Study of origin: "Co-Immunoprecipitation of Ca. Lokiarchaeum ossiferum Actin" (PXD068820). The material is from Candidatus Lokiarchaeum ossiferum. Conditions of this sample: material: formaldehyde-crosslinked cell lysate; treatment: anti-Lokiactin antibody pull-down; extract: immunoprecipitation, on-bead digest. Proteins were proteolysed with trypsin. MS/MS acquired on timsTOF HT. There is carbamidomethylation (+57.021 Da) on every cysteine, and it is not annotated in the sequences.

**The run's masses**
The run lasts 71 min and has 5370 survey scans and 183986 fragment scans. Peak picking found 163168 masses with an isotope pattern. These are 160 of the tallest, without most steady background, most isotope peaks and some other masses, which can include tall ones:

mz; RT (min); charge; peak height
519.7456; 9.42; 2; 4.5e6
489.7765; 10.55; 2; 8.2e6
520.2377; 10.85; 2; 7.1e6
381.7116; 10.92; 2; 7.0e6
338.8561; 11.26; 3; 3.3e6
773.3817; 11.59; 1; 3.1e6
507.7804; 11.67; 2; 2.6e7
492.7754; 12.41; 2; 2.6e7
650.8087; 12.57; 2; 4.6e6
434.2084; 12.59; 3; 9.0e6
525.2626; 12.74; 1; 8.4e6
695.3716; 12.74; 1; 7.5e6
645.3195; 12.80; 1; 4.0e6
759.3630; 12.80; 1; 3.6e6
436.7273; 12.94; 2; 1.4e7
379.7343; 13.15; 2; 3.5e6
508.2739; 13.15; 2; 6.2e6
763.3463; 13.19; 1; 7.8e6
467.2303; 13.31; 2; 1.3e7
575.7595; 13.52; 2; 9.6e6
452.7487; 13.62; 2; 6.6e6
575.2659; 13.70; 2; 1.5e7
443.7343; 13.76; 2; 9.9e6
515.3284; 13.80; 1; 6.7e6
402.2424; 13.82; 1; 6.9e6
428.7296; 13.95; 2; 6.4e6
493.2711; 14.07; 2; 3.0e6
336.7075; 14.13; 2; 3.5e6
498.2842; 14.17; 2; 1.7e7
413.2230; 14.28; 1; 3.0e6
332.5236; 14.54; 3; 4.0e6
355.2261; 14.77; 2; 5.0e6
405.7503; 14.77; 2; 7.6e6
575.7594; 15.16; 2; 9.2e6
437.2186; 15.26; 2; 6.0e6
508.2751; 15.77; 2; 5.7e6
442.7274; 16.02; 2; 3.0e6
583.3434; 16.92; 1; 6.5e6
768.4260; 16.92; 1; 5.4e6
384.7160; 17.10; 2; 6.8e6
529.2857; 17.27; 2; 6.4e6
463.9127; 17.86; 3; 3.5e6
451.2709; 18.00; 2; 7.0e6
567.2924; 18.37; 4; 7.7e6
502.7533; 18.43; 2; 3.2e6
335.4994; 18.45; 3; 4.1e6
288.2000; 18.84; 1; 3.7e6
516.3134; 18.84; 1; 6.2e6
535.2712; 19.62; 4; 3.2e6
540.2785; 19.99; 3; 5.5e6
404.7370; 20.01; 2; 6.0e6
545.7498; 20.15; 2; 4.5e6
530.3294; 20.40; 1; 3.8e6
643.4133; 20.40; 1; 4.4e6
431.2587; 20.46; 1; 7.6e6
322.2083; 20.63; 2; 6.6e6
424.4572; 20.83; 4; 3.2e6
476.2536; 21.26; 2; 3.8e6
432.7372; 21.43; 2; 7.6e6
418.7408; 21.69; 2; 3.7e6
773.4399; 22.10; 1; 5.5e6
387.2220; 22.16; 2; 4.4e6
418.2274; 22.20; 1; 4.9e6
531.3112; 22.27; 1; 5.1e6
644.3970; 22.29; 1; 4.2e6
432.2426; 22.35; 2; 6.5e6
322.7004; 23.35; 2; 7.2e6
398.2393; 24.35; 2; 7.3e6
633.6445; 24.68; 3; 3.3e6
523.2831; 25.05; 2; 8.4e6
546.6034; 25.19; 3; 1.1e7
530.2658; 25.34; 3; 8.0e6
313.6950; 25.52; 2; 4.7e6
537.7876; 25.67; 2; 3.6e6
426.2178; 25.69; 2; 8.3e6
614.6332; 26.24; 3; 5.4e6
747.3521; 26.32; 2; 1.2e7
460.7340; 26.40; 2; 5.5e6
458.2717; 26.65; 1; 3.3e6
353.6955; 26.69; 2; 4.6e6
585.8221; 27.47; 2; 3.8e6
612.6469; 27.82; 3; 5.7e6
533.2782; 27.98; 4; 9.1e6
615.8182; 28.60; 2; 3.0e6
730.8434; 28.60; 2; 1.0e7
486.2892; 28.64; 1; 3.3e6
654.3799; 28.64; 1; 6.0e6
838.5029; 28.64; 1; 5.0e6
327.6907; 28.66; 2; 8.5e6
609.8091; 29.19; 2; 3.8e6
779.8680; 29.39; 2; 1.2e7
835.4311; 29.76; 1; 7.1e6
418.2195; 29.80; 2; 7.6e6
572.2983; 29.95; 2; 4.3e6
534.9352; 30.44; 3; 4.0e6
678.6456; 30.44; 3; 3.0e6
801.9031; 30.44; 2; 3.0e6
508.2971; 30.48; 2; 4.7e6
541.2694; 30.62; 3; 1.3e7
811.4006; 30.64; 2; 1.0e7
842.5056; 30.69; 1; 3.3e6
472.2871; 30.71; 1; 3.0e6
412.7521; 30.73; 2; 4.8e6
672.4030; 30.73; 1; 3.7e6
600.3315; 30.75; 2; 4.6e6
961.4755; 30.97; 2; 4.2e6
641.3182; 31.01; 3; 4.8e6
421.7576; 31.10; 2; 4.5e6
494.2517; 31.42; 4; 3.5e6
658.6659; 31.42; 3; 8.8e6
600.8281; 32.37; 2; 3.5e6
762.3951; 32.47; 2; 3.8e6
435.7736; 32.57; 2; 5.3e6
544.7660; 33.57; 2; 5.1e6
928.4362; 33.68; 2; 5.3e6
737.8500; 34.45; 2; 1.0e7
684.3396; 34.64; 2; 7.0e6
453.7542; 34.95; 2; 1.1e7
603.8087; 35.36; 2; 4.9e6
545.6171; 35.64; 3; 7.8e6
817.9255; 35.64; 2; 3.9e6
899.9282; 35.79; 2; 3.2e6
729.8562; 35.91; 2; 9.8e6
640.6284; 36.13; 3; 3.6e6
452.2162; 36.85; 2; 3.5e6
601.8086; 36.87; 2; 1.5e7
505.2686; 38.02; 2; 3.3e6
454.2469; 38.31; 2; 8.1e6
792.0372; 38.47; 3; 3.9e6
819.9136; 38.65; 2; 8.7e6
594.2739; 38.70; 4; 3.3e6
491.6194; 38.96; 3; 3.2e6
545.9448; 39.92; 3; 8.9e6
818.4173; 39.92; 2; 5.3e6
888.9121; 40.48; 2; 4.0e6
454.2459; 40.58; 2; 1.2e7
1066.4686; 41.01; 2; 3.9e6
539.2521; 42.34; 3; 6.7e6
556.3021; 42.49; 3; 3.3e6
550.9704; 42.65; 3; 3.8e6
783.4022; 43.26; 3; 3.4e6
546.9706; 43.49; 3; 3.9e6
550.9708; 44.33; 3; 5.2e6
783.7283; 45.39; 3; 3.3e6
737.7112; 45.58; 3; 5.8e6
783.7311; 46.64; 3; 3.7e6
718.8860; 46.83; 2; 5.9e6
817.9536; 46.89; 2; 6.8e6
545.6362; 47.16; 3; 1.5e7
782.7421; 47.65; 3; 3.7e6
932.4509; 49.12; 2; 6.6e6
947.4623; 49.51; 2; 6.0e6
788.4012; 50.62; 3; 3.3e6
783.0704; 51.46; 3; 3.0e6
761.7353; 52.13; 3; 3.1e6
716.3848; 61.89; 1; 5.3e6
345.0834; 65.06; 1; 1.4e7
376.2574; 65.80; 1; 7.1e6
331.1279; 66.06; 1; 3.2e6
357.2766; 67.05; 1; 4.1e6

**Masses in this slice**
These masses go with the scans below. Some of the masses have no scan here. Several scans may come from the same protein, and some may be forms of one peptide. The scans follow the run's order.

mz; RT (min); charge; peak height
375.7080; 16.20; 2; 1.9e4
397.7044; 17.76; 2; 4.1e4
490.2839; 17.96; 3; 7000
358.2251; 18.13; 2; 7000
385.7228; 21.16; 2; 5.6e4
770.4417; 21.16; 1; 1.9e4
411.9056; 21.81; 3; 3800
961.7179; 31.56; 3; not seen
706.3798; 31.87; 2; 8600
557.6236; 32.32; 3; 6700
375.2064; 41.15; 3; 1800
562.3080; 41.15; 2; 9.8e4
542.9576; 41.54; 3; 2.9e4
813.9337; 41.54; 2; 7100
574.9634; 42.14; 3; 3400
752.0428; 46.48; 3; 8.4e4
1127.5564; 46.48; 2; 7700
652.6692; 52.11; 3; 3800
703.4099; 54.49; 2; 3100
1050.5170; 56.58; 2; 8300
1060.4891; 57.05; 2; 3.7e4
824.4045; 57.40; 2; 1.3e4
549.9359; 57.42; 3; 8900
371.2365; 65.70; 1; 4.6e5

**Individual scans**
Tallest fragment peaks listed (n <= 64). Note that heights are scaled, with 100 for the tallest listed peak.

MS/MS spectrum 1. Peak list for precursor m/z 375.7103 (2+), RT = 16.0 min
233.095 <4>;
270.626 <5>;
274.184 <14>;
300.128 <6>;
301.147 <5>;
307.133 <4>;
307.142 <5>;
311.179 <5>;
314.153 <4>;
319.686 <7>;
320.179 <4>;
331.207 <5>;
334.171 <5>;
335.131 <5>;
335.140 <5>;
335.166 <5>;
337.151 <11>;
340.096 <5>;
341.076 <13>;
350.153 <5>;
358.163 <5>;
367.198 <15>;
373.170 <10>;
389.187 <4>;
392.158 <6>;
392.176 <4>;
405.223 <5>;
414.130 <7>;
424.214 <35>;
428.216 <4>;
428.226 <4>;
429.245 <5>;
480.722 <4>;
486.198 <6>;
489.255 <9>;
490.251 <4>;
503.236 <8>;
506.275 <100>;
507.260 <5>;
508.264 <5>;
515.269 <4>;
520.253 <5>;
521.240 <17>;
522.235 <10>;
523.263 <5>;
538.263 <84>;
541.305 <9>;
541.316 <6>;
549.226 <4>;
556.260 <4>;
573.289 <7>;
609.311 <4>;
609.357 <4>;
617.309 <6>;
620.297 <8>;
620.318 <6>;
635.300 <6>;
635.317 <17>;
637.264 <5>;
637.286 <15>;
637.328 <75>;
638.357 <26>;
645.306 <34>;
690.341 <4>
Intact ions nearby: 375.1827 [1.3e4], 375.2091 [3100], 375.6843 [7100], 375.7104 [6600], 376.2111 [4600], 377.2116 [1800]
Peptide candidates: {"IVNGYGK": "fairly high"}
From: 2-aminoethylphosphonate--pyruvate transaminase (NEF87_002045, A0ABY6HQH5)
Ions assigned: 367.20 y3 | 424.21 y4 | 538.26 y5 | 637.33 y6 | 521.24 y5-NH3 | 620.30 y6-NH3 | 392.16 internal NGYG

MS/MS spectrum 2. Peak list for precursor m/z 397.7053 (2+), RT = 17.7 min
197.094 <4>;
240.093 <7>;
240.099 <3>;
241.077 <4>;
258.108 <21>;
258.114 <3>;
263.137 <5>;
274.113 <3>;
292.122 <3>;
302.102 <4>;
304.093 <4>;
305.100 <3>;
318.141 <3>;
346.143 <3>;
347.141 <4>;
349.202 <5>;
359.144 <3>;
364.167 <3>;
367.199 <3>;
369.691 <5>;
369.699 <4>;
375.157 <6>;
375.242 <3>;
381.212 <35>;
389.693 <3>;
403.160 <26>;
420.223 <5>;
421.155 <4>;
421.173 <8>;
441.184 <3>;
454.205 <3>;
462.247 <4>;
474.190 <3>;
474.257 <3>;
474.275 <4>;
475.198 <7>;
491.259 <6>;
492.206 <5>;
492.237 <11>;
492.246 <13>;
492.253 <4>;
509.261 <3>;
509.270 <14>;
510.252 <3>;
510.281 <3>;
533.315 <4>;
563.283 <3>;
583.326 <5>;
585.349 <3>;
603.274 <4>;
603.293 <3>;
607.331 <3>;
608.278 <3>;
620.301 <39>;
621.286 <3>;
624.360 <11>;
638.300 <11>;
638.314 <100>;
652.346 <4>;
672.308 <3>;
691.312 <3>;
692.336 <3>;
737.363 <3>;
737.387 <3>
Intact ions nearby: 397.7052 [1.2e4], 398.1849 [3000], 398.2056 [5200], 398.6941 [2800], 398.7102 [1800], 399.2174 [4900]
Peptide candidates: {"GVEQYAK": "medium"}
From: 2-aminoethylphosphonate--pyruvate transaminase (NEF87_002045, A0ABY6HQH5), if the peptide is right
Ions assigned: 381.21 y3 | 509.27 y4 | 638.31 y5 | 737.39 y6 | 491.26 y4-H2O | 492.25 y4-NH3 | 620.30 y5-H2O | 621.29 y5-NH3 | 240.10 internal EQ-H2O | 258.11 internal EQ | 403.16 internal EQY-H2O | 421.17 internal EQY | 492.21 internal EQYA

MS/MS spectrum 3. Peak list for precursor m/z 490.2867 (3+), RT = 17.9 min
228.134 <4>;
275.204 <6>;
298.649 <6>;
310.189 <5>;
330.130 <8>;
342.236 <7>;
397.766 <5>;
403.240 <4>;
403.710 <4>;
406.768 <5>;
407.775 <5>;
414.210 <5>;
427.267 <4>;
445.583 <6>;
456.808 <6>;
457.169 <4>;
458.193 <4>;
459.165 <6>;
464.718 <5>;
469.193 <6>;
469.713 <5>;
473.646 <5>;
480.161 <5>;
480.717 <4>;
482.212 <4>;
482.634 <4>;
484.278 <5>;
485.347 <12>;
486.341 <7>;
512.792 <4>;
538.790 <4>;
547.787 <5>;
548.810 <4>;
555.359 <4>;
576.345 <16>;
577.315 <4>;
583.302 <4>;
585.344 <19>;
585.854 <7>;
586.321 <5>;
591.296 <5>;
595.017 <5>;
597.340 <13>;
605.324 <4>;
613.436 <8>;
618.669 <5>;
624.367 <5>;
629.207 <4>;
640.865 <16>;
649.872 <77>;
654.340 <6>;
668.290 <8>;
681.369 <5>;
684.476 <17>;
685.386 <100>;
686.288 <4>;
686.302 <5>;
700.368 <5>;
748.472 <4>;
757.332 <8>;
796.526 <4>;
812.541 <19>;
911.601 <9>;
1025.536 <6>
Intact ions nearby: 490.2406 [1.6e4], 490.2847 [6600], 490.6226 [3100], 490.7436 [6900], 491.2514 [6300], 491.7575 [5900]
Peptide candidates: {"VAEEEVQAKPIKK": "high"}
From: Large ribosomal subunit protein eL31 (rpl31e, A0ABY6HQX4)
Ions assigned: 275.20 y2 | 485.35 y4 | 613.44 y5 | 684.48 y6 | 812.54 y7 | 406.77 y7(2+) | 911.60 y8 | 585.34 y10(2+) | 649.87 y11(2+) | 685.39 y12(2+) | 576.35 y10-H2O(2+) | 640.87 y11-H2O(2+) | 484.28 parent-H2O(3+) | 228.13 internal VQ | 330.13 internal AEE | 427.27 internal VQAK

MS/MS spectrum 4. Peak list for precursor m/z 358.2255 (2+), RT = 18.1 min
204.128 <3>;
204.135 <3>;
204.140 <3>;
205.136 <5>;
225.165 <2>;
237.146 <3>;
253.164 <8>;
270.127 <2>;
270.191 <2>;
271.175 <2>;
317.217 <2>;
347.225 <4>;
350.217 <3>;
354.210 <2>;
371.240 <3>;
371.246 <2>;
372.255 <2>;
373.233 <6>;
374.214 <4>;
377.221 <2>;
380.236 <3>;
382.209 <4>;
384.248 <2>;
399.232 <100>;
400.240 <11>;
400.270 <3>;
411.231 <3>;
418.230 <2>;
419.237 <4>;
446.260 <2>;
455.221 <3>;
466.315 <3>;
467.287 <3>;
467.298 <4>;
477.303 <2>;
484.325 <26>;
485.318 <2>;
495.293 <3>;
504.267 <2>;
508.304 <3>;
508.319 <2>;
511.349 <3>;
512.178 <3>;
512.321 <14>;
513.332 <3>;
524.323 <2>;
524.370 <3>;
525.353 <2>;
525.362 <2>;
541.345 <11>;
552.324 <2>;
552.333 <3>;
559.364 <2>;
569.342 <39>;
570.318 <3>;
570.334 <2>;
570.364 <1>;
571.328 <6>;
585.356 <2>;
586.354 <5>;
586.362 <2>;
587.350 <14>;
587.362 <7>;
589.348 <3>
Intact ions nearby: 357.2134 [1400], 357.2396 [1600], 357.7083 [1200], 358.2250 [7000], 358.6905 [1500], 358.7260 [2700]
Peptide candidates: no confident match

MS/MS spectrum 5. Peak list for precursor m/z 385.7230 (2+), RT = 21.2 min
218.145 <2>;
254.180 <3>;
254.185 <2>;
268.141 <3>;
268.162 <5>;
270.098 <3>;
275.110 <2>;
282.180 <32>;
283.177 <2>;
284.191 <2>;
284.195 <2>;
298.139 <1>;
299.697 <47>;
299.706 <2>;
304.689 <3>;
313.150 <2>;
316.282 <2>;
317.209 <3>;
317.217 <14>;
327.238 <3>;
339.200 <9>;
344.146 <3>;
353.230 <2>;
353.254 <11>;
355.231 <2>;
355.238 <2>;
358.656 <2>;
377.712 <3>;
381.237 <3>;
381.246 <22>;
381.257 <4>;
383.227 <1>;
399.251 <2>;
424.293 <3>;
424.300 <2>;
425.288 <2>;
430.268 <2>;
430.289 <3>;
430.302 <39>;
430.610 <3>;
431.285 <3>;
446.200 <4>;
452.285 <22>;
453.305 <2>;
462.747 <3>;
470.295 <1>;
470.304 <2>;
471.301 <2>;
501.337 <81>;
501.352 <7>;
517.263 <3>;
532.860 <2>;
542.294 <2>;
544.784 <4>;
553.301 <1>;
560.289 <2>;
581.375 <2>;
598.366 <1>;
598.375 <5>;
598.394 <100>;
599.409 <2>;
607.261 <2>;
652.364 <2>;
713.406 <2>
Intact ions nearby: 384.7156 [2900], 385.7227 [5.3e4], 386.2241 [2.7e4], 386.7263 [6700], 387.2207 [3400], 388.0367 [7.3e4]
Peptide candidates: {"GDPALVAK": "high"}
From: 2-aminoethylphosphonate--pyruvate transaminase (NEF87_002045, A0ABY6HQH5)
Ions assigned: 317.22 y3 | 430.30 y4 | 501.34 y5 | 598.39 y6 | 299.70 y6(2+) | 713.41 y7 | 553.30 b6 | 581.38 y6-NH3 | 282.18 internal PAL | 284.20 internal ALV | 355.23 internal ALVA | 381.25 internal PALV | 452.29 internal PALVA

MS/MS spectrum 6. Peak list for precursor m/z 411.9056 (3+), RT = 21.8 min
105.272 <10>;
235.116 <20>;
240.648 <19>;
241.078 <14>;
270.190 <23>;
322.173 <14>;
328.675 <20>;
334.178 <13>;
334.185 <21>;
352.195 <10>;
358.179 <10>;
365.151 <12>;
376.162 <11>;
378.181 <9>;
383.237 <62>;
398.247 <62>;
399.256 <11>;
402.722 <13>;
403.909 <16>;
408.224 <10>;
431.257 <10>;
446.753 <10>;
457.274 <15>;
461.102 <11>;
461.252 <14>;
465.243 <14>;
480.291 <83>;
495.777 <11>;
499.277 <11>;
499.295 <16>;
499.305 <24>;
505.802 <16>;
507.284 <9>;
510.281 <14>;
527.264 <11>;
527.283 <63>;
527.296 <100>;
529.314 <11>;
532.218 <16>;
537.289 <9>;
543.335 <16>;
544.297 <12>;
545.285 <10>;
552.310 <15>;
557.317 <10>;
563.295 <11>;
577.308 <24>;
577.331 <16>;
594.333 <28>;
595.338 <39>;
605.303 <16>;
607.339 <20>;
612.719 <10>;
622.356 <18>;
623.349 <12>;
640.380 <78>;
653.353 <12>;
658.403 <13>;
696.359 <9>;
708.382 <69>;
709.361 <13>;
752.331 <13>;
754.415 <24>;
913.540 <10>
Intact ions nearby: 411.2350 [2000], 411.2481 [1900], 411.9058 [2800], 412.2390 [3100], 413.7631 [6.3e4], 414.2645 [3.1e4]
Peptide candidates: {"RLQELNPHVK": "high"}
From: SAMP-activating enzyme E1 (NEF87_002973, A0ABY6HT46)
Ions assigned: 383.24 y3 | 480.29 y4 | 240.65 y4(2+) | 594.33 y5 | 270.19 b2 | 398.25 b3 | 527.30 b4 | 640.38 b5 | 754.42 b6 | 544.30 b9(2+) | 577.31 y5-NH3 | 622.36 b5-H2O | 623.35 b5-NH3 | 499.30 a4 | 235.12 internal PH | 334.19 internal PHV

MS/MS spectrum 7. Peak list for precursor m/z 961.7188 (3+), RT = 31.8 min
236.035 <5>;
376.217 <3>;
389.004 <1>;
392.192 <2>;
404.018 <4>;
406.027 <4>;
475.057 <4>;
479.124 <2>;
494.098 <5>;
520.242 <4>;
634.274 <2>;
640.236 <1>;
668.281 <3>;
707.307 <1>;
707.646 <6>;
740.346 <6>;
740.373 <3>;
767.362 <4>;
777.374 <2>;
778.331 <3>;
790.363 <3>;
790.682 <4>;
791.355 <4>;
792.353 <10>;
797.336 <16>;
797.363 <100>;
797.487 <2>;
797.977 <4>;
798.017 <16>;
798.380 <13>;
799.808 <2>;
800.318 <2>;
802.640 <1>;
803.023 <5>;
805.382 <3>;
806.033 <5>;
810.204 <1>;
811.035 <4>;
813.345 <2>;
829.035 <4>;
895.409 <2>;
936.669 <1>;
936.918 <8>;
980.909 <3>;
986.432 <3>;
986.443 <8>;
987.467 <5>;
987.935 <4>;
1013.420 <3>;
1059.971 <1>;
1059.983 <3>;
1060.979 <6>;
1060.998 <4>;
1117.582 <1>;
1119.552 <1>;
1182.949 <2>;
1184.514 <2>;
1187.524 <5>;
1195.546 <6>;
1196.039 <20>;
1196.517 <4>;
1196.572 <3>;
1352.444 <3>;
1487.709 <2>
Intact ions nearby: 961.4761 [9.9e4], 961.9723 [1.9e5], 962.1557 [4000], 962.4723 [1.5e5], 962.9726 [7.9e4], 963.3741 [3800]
Peptide candidates: unknown

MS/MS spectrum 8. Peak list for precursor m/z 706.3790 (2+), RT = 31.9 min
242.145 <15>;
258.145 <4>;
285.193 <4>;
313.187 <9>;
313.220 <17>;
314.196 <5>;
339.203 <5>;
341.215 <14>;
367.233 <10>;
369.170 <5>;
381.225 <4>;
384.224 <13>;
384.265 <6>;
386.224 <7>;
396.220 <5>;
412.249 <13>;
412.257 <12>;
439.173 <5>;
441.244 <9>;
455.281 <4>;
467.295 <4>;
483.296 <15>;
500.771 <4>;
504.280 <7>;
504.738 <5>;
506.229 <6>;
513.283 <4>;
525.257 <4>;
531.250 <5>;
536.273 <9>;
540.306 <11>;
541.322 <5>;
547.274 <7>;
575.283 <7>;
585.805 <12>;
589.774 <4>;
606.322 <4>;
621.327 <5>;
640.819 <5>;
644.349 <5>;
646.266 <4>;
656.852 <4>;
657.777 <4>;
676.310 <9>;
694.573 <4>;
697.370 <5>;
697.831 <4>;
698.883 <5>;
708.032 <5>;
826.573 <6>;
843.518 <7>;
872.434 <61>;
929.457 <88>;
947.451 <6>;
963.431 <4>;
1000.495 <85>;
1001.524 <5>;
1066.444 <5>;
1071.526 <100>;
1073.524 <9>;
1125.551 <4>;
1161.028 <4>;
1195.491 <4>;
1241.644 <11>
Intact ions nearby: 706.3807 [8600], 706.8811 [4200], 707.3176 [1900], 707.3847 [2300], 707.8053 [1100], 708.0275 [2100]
Peptide candidates: no reliable match

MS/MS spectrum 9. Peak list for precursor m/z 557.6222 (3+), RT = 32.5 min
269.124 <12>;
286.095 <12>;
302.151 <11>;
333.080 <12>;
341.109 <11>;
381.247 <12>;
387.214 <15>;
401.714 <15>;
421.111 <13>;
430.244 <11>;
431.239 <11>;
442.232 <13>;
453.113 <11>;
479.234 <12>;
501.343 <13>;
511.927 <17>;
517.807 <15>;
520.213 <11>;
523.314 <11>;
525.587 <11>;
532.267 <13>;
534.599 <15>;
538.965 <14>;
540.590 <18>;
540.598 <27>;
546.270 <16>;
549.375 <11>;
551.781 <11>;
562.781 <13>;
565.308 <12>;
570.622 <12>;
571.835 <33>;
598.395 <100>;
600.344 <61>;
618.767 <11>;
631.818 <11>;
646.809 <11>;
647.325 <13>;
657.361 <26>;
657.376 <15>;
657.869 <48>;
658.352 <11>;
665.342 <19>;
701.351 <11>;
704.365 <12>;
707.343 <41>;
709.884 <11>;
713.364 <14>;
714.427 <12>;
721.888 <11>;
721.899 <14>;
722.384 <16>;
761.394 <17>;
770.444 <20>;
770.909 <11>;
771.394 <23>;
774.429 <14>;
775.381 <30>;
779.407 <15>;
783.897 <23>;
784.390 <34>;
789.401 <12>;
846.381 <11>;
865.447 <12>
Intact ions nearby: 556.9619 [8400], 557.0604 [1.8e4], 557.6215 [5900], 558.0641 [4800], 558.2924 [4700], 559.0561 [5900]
Peptide candidates: {"NNENGPFKGDPALVAK": "high"}
From: 2-aminoethylphosphonate--pyruvate transaminase (NEF87_002045, A0ABY6HQH5)
Ions assigned: 501.34 y5 | 598.40 y6 | 770.44 y8 | 523.31 y10(2+) | 571.84 y11(2+) | 600.34 y12(2+) | 657.36 y13(2+) | 721.89 y14(2+) | 341.11 b3-NH3 | 269.12 internal NGP | 302.15 internal GPF | 430.24 internal GPFK | 722.38 y14(2+) M+1

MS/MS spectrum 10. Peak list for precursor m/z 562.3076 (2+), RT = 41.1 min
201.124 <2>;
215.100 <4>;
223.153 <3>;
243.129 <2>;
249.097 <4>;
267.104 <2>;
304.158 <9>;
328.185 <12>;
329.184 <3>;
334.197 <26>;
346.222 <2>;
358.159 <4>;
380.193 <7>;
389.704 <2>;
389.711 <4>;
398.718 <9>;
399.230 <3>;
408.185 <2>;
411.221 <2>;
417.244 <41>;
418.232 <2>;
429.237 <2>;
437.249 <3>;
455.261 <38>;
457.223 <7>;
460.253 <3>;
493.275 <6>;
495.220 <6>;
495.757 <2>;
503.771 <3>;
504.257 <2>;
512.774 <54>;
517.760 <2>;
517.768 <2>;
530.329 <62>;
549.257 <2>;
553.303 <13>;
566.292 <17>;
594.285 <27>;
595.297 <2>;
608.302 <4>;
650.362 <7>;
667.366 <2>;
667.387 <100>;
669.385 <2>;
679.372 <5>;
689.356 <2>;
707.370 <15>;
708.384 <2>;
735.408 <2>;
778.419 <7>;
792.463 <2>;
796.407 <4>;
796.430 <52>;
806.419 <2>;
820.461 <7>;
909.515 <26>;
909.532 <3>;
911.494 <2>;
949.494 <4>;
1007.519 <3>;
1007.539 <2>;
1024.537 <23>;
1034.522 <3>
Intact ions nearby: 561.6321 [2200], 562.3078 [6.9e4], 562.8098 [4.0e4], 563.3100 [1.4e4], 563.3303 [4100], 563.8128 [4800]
Peptide candidates: {"VDLEHIIER": "high"}
From: 2-aminoethylphosphonate--pyruvate transaminase (NEF87_002045, A0ABY6HQH5)
Ions assigned: 304.16 y2 | 417.24 y3 | 530.33 y4 | 667.39 y5 | 334.20 y5(2+) | 796.43 y6 | 398.72 y6(2+) | 909.52 y7 | 455.26 y7(2+) | 1024.54 y8 | 512.77 y8(2+) | 215.10 b2 | 328.19 b3 | 457.22 b4 | 594.29 b5 | 707.37 b6 | 820.46 b7 | 949.49 b8 | 399.23 y3-H2O | 650.36 y5-NH3 | 778.42 y6-H2O | 389.71 y6-H2O(2+) | 1007.52 y8-NH3 | 503.77 y8-H2O(2+) | 504.26 y8-NH3(2+) | 689.36 b6-H2O | 566.29 a5 | 679.37 a6 | 792.46 a7 | 553.30 parent-H2O(2+) | 358.16 internal DLE | 380.19 internal LEH | 493.28 internal LEHI | 495.22 internal DLEH

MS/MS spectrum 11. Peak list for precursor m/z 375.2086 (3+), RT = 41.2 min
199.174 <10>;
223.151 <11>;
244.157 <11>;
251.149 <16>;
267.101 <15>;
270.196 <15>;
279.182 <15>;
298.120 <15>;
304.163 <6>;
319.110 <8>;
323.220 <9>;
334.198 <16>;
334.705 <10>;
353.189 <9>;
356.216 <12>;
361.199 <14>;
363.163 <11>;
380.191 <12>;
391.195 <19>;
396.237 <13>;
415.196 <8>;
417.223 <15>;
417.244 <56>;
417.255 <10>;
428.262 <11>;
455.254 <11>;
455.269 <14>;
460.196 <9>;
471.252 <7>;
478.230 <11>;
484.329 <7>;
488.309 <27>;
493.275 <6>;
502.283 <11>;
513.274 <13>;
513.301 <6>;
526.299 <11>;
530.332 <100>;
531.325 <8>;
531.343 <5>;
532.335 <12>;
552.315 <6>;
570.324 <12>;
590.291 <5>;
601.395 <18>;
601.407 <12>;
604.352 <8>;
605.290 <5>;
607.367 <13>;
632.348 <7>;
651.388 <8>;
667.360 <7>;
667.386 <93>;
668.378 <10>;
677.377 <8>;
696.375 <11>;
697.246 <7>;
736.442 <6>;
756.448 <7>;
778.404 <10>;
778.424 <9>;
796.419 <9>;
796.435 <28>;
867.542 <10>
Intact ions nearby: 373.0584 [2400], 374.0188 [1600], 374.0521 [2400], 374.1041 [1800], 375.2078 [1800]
The same neutral mass as scan 10, in a different charge state and at about the same time. The peaks in common include that scan's y2, y3, y4, y5, y5(2+), y6 and y7(2+).
Peptide candidates: {"VDLEHIIER": "high"}
From: 2-aminoethylphosphonate--pyruvate transaminase (NEF87_002045, A0ABY6HQH5)
Ions assigned: 304.16 y2 | 417.24 y3 | 530.33 y4 | 667.39 y5 | 334.20 y5(2+) | 796.44 y6 | 455.25 y7(2+) | 513.30 y4-NH3 | 778.42 y6-H2O | 356.22 internal IIE | 380.19 internal LEH | 493.28 internal LEHI

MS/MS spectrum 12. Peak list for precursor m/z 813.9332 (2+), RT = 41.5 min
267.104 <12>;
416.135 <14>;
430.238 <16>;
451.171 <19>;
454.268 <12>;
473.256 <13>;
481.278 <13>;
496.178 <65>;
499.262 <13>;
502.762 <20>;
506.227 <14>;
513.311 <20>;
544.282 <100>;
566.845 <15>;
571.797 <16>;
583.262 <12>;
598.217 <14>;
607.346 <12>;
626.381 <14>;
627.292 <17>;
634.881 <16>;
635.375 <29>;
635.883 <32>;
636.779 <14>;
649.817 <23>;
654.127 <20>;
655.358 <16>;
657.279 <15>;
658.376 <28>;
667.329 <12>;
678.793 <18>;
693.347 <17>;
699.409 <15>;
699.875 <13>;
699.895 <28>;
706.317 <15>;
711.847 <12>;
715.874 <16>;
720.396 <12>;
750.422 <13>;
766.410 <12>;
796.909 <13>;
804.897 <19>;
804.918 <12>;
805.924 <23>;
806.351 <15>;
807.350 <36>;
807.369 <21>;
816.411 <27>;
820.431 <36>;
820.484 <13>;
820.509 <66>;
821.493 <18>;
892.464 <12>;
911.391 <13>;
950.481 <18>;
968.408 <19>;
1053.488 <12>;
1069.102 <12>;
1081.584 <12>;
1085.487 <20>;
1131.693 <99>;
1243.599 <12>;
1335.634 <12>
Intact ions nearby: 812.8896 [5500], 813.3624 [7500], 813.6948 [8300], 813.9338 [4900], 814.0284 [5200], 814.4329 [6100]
Peptide candidates: {"NDEHPITPPIPQIR": "fairly high"}
From: 2-aminoethylphosphonate--pyruvate transaminase (NEF87_002045, A0ABY6HQH5)
Ions assigned: 513.31 y4 | 820.51 y7 | 1131.69 y10 | 634.88 y11(2+) | 699.41 y12(2+) | 496.18 b4 | 706.32 b6 | 807.37 b7

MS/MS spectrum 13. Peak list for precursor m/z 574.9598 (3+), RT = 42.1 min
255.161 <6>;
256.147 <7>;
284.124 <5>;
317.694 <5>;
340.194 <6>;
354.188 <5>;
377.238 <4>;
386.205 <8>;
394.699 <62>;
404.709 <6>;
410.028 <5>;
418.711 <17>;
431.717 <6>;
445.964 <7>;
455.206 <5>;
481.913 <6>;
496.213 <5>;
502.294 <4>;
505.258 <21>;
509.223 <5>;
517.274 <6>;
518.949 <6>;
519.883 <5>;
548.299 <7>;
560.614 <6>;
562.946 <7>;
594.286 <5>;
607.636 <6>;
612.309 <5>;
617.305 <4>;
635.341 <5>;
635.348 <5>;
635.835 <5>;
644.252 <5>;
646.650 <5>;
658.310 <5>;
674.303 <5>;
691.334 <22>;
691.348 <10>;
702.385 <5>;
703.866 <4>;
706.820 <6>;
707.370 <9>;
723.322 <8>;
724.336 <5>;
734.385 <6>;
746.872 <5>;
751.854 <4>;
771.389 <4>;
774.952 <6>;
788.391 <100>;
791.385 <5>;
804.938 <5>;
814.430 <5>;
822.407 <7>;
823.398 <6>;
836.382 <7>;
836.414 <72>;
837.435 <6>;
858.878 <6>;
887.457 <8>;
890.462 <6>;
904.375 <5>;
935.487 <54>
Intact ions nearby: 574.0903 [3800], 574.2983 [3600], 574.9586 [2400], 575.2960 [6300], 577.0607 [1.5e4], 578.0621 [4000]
Peptide candidates: {"LVDHEIEVPWTEQK": "fairly high"}
From: Leucine--tRNA ligase (NEF87_001120, A0ABY6HMU5)
Ions assigned: 505.26 y4 | 691.33 y5 | 788.39 y6 | 394.70 y6(2+) | 887.46 y7 | 594.29 b5 | 707.37 b6 | 354.19 b6(2+) | 836.41 b7 | 418.71 b7(2+) | 935.49 b8 | 386.21 y3-H2O | 674.30 y5-NH3

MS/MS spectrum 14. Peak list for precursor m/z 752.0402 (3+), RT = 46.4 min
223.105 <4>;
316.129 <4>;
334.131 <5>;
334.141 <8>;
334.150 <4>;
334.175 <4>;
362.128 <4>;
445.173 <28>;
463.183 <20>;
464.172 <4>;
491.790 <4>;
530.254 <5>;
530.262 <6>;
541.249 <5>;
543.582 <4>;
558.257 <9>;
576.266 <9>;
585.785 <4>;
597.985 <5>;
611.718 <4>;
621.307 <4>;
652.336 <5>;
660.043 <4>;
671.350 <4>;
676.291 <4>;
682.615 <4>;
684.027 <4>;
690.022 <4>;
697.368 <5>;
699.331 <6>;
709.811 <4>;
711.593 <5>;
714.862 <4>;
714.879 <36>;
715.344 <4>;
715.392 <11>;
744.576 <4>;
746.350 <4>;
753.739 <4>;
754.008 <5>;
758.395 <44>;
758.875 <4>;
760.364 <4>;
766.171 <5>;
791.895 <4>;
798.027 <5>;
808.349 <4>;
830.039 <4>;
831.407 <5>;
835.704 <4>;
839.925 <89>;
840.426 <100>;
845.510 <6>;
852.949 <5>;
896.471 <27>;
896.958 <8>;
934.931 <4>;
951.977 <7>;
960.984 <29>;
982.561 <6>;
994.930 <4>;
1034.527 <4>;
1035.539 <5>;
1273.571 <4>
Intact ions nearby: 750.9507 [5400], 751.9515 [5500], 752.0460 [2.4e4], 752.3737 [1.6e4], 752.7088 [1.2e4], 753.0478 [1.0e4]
Peptide candidates: {"EGFEIYSPEGYHSQTVVAIK": "fairly high"}
From: 2-aminoethylphosphonate--pyruvate transaminase (NEF87_002045, A0ABY6HQH5)
Ions assigned: 845.51 y8 | 982.56 y9 | 491.79 y9(2+) | 714.88 y13(2+) | 758.40 y14(2+) | 839.93 y15(2+) | 896.47 y16(2+) | 960.98 y17(2+) | 1034.53 y18(2+) | 690.02 y18(3+) | 334.14 b3 | 463.18 b4 | 576.27 b5 | 831.41 y15-NH3(2+) | 951.98 y17-H2O(2+) | 316.13 b3-H2O | 445.17 b4-H2O | 558.26 b5-H2O | 808.35 b7-H2O | 840.43 y15(2+) M+1

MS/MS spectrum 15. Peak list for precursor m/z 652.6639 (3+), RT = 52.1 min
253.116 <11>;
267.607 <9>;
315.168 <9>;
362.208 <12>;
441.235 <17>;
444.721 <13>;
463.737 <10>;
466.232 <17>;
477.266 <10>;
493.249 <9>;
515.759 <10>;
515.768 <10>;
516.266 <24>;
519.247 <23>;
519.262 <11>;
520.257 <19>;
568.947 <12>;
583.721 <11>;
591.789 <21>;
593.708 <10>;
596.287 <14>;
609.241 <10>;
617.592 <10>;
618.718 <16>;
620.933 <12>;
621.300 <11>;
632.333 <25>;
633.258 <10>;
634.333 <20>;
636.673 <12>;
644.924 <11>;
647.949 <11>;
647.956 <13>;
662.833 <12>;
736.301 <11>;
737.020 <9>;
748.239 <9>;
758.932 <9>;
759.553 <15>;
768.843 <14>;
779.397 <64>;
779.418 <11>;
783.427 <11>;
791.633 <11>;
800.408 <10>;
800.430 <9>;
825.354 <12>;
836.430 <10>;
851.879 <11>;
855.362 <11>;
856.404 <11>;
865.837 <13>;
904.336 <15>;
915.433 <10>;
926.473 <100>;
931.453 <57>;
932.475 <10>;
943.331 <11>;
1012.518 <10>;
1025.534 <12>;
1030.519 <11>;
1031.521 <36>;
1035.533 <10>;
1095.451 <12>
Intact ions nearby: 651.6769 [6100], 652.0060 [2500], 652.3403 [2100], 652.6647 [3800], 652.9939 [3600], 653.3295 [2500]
Peptide candidates: {"ISIKDENMVFFIQESR": "fairly high"}
From: HTH-type sugar sensing transcriptional regulator TrmBL1 (NEF87_003644, A0ABY6HXS9)
Ions assigned: 519.25 y4 | 632.33 y5 | 779.40 y6 | 926.47 y7 | 463.74 y7(2+) | 1025.53 y8 | 800.41 b7 | 931.45 b8 | 466.23 b8(2+) | 1030.52 b9 | 515.77 b9(2+) | 662.83 b11(2+) | 1012.52 b9-H2O

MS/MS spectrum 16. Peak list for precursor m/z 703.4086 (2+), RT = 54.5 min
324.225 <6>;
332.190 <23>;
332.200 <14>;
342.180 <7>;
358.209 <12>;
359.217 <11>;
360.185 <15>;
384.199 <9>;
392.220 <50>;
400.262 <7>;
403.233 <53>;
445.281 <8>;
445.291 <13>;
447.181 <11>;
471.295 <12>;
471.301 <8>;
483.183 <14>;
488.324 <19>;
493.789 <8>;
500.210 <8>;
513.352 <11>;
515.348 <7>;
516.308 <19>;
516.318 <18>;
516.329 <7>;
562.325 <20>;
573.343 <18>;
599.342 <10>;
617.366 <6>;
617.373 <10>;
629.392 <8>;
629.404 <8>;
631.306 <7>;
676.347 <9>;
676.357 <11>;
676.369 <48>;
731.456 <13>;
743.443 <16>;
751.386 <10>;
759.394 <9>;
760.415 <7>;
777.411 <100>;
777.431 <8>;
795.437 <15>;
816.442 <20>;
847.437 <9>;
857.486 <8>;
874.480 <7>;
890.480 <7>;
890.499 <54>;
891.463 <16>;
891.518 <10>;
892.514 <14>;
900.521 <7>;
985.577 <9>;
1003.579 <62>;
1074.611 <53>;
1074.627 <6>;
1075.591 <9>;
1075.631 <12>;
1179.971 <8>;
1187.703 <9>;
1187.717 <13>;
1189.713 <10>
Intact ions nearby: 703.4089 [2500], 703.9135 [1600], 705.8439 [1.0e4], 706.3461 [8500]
Peptide candidates: {"AFIALITNGISSAK": "high"}
From: HTH-type sugar sensing transcriptional regulator TrmBL1 (NEF87_003644, A0ABY6HXS9)
Ions assigned: 392.22 y4 | 562.33 y6 | 676.36 y7 | 777.41 y8 | 890.50 y9 | 1003.58 y10 | 1074.61 y11 | 1187.70 y12 | 332.20 b3 | 403.23 b4 | 516.32 b5 | 629.40 b6 | 759.39 y8-H2O | 985.58 y10-H2O | 493.79 y10-NH3(2+) | 488.32 a5 | 445.28 internal FIAL

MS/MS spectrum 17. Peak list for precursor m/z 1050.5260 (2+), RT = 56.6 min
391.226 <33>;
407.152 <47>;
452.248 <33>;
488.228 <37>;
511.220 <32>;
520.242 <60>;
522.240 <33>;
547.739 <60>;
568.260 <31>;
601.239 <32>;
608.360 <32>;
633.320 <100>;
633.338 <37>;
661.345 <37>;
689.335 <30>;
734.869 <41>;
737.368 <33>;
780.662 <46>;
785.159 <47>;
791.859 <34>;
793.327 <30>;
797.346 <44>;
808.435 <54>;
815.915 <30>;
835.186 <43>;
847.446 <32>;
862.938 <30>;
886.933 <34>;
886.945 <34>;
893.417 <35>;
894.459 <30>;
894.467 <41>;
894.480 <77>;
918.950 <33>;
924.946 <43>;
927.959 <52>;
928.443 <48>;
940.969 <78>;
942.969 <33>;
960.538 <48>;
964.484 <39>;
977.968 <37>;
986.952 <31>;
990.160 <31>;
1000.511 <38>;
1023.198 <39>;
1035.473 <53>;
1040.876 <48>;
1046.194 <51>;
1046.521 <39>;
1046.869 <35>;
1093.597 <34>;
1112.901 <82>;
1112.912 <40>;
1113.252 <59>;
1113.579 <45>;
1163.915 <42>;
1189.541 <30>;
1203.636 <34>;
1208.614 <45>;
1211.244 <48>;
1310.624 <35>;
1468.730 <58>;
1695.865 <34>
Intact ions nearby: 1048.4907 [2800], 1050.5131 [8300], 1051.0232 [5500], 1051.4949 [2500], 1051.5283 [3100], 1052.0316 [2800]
Peptide candidates: {"DYGALLCVDTVSGM[Oxidation]AGTLIK": "fairly high"}
From: 2-aminoethylphosphonate--pyruvate transaminase (NEF87_002045, A0ABY6HQH5)
Ions assigned: 1093.60 y11 | 1208.61 y12 | 847.45 y16(2+) | 407.15 b4 | 520.24 b5 | 633.32 b6 | 1189.54 b11-H2O

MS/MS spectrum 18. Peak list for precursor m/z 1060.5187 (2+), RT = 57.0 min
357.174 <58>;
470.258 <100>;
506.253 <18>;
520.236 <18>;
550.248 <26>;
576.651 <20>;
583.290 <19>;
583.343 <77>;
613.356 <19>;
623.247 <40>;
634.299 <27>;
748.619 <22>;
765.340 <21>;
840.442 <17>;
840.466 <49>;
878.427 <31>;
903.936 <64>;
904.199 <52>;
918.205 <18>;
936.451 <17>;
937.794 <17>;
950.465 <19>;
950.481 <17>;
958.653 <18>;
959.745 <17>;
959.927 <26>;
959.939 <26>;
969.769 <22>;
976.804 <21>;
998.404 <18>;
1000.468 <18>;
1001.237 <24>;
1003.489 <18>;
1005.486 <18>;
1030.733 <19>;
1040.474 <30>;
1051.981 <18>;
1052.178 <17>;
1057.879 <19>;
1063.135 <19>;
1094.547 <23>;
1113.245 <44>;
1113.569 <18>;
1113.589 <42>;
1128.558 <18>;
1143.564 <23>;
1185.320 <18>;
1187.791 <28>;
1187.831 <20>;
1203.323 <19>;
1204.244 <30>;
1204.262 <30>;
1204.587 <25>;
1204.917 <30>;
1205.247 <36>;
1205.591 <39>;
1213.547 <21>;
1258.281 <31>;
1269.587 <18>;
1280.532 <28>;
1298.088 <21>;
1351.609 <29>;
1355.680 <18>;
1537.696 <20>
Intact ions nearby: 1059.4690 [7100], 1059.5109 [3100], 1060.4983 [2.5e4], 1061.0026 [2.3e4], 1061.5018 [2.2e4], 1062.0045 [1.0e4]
Peptide candidates: {"NEILIWANSGSGIMEACVR": "high"}
From: 2-aminoethylphosphonate--pyruvate transaminase (NEF87_002045, A0ABY6HQH5)
Ions assigned: 634.30 y5 | 765.34 y6 | 878.43 y7 | 1351.61 y13 | 1537.70 y14 | 1003.49 y18(2+) | 357.17 b3 | 470.26 b4 | 583.34 b5 | 840.47 b7 | 1355.68 b13

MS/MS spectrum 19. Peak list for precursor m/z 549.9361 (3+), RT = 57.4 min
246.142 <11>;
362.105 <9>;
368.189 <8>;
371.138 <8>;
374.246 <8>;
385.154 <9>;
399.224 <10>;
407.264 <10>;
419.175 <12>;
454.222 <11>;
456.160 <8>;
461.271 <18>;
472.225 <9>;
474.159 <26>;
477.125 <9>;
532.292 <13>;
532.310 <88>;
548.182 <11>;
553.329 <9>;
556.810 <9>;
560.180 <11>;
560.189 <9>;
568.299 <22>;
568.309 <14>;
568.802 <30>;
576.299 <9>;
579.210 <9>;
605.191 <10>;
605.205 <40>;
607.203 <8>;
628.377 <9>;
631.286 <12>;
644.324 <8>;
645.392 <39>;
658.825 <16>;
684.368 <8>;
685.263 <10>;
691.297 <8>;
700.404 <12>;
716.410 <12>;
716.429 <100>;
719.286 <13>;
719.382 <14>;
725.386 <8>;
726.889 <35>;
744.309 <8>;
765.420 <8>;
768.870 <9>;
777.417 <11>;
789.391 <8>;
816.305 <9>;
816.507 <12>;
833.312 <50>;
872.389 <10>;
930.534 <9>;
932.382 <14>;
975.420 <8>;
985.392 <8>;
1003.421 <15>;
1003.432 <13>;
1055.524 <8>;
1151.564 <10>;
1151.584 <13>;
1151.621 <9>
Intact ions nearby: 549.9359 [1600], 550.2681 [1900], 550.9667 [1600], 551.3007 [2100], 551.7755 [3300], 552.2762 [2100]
Peptide candidates: {"MDDWGIDVALASVQK": "high"}
From: 2-aminoethylphosphonate--pyruvate transaminase (NEF87_002045, A0ABY6HQH5)
Ions assigned: 374.25 y3 | 461.27 y4 | 532.31 y5 | 645.39 y6 | 716.43 y7 | 930.53 y9 | 362.11 b3 | 548.18 b4 | 605.21 b5 | 833.31 b7 | 932.38 b8 | 1003.42 b9 | 628.38 y6-NH3 | 985.39 b9-H2O | 975.42 a9 | 399.22 internal IDVA | 474.16 internal DDWG

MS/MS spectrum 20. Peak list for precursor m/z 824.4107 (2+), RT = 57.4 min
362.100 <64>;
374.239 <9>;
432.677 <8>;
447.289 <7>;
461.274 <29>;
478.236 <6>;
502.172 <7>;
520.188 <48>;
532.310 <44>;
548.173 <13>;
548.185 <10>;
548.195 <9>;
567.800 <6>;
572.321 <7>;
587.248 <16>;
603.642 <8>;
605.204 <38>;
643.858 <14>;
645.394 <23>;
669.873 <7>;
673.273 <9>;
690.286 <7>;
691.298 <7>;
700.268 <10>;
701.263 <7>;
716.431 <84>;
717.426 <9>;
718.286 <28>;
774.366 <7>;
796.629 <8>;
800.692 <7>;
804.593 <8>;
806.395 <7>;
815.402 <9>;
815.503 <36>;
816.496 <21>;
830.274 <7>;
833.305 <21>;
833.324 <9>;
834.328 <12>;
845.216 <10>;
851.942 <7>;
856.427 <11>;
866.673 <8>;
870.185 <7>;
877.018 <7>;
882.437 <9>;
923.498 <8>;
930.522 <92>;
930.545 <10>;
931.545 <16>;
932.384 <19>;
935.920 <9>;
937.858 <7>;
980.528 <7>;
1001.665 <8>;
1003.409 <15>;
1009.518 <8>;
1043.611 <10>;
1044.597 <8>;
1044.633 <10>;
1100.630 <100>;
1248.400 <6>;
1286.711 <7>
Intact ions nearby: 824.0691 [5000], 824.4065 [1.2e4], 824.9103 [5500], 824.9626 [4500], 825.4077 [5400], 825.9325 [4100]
Same neutral mass as scan 19, at another charge and at about the same time. Shared peaks include scan 19's b8, b9, y3, y4, y5, y6, y7 and y9.
Peptide candidates: {"MDDWGIDVALASVQK": "high"}
From: 2-aminoethylphosphonate--pyruvate transaminase (NEF87_002045, A0ABY6HQH5)
Ions assigned: 374.24 y3 | 461.27 y4 | 532.31 y5 | 645.39 y6 | 716.43 y7 | 815.50 y8 | 930.52 y9 | 1043.61 y10 | 1100.63 y11 | 1286.71 y12 | 643.86 y12(2+) | 362.10 b3 | 548.19 b4 | 605.20 b5 | 718.29 b6 | 833.31 b7 | 932.38 b8 | 1003.41 b9 | 700.27 b6-H2O | 520.19 a4 | 815.40 parent-H2O(2+)

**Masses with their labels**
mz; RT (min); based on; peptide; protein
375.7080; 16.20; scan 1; IVNGYGK; 2-aminoethylphosphonate--pyruvate transaminase (A0ABY6HQH5)
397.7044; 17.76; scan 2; GVEQYAK (uncertain); 2-aminoethylphosphonate--pyruvate transaminase (A0ABY6HQH5), if the peptide is right
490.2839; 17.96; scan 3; VAEEEVQAKPIKK; rpl31e
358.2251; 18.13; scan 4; unknown; -
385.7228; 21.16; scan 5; GDPALVAK; 2-aminoethylphosphonate--pyruvate transaminase (A0ABY6HQH5)
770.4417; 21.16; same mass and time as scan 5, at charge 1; GDPALVAK; 2-aminoethylphosphonate--pyruvate transaminase (A0ABY6HQH5)
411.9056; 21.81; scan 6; RLQELNPHVK; SAMP-activating enzyme E1 (A0ABY6HT46)
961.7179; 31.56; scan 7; unknown; -
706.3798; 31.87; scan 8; unknown; -
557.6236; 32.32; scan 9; NNENGPFKGDPALVAK; 2-aminoethylphosphonate--pyruvate transaminase (A0ABY6HQH5)
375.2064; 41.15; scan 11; VDLEHIIER; 2-aminoethylphosphonate--pyruvate transaminase (A0ABY6HQH5)
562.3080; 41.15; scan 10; VDLEHIIER; 2-aminoethylphosphonate--pyruvate transaminase (A0ABY6HQH5)
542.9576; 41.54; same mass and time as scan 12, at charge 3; NDEHPITPPIPQIR; 2-aminoethylphosphonate--pyruvate transaminase (A0ABY6HQH5)
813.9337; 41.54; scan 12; NDEHPITPPIPQIR; 2-aminoethylphosphonate--pyruvate transaminase (A0ABY6HQH5)
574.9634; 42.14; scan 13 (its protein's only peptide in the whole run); LVDHEIEVPWTEQK; Leucine--tRNA ligase (A0ABY6HMU5) (rests on one peptide)
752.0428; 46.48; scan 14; EGFEIYSPEGYHSQTVVAIK; 2-aminoethylphosphonate--pyruvate transaminase (A0ABY6HQH5)
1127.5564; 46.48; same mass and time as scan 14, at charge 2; EGFEIYSPEGYHSQTVVAIK; 2-aminoethylphosphonate--pyruvate transaminase (A0ABY6HQH5)
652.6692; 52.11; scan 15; ISIKDENMVFFIQESR; HTH-type sugar sensing transcriptional regulator TrmBL1 (A0ABY6HXS9)
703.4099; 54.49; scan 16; AFIALITNGISSAK; HTH-type sugar sensing transcriptional regulator TrmBL1 (A0ABY6HXS9)
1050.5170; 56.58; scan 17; DYGALLCVDTVSGM[Oxidation]AGTLIK; 2-aminoethylphosphonate--pyruvate transaminase (A0ABY6HQH5)
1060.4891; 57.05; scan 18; NEILIWANSGSGIMEACVR; 2-aminoethylphosphonate--pyruvate transaminase (A0ABY6HQH5)
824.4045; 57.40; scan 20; MDDWGIDVALASVQK; 2-aminoethylphosphonate--pyruvate transaminase (A0ABY6HQH5)
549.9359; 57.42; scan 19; MDDWGIDVALASVQK; 2-aminoethylphosphonate--pyruvate transaminase (A0ABY6HQH5)
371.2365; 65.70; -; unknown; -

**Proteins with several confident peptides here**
- Scans 1, 5, 9, 10, 11, 12, 14, 17, 18, 19 and 20: 9 peptides of 2-aminoethylphosphonate--pyruvate transaminase (NEF87_002045, A0ABY6HQH5). These scans cover residues 62-80, 166-200, 242-255, 259-267, 290-325 and 337-343 of its 379 residues. Scan 2 may belong here too.
- Scans 15 and 16: 2 peptides of HTH-type sugar sensing transcriptional regulator TrmBL1 (NEF87_003644, A0ABY6HXS9). These scans cover residues 25-38 and 225-240 of its 265 residues.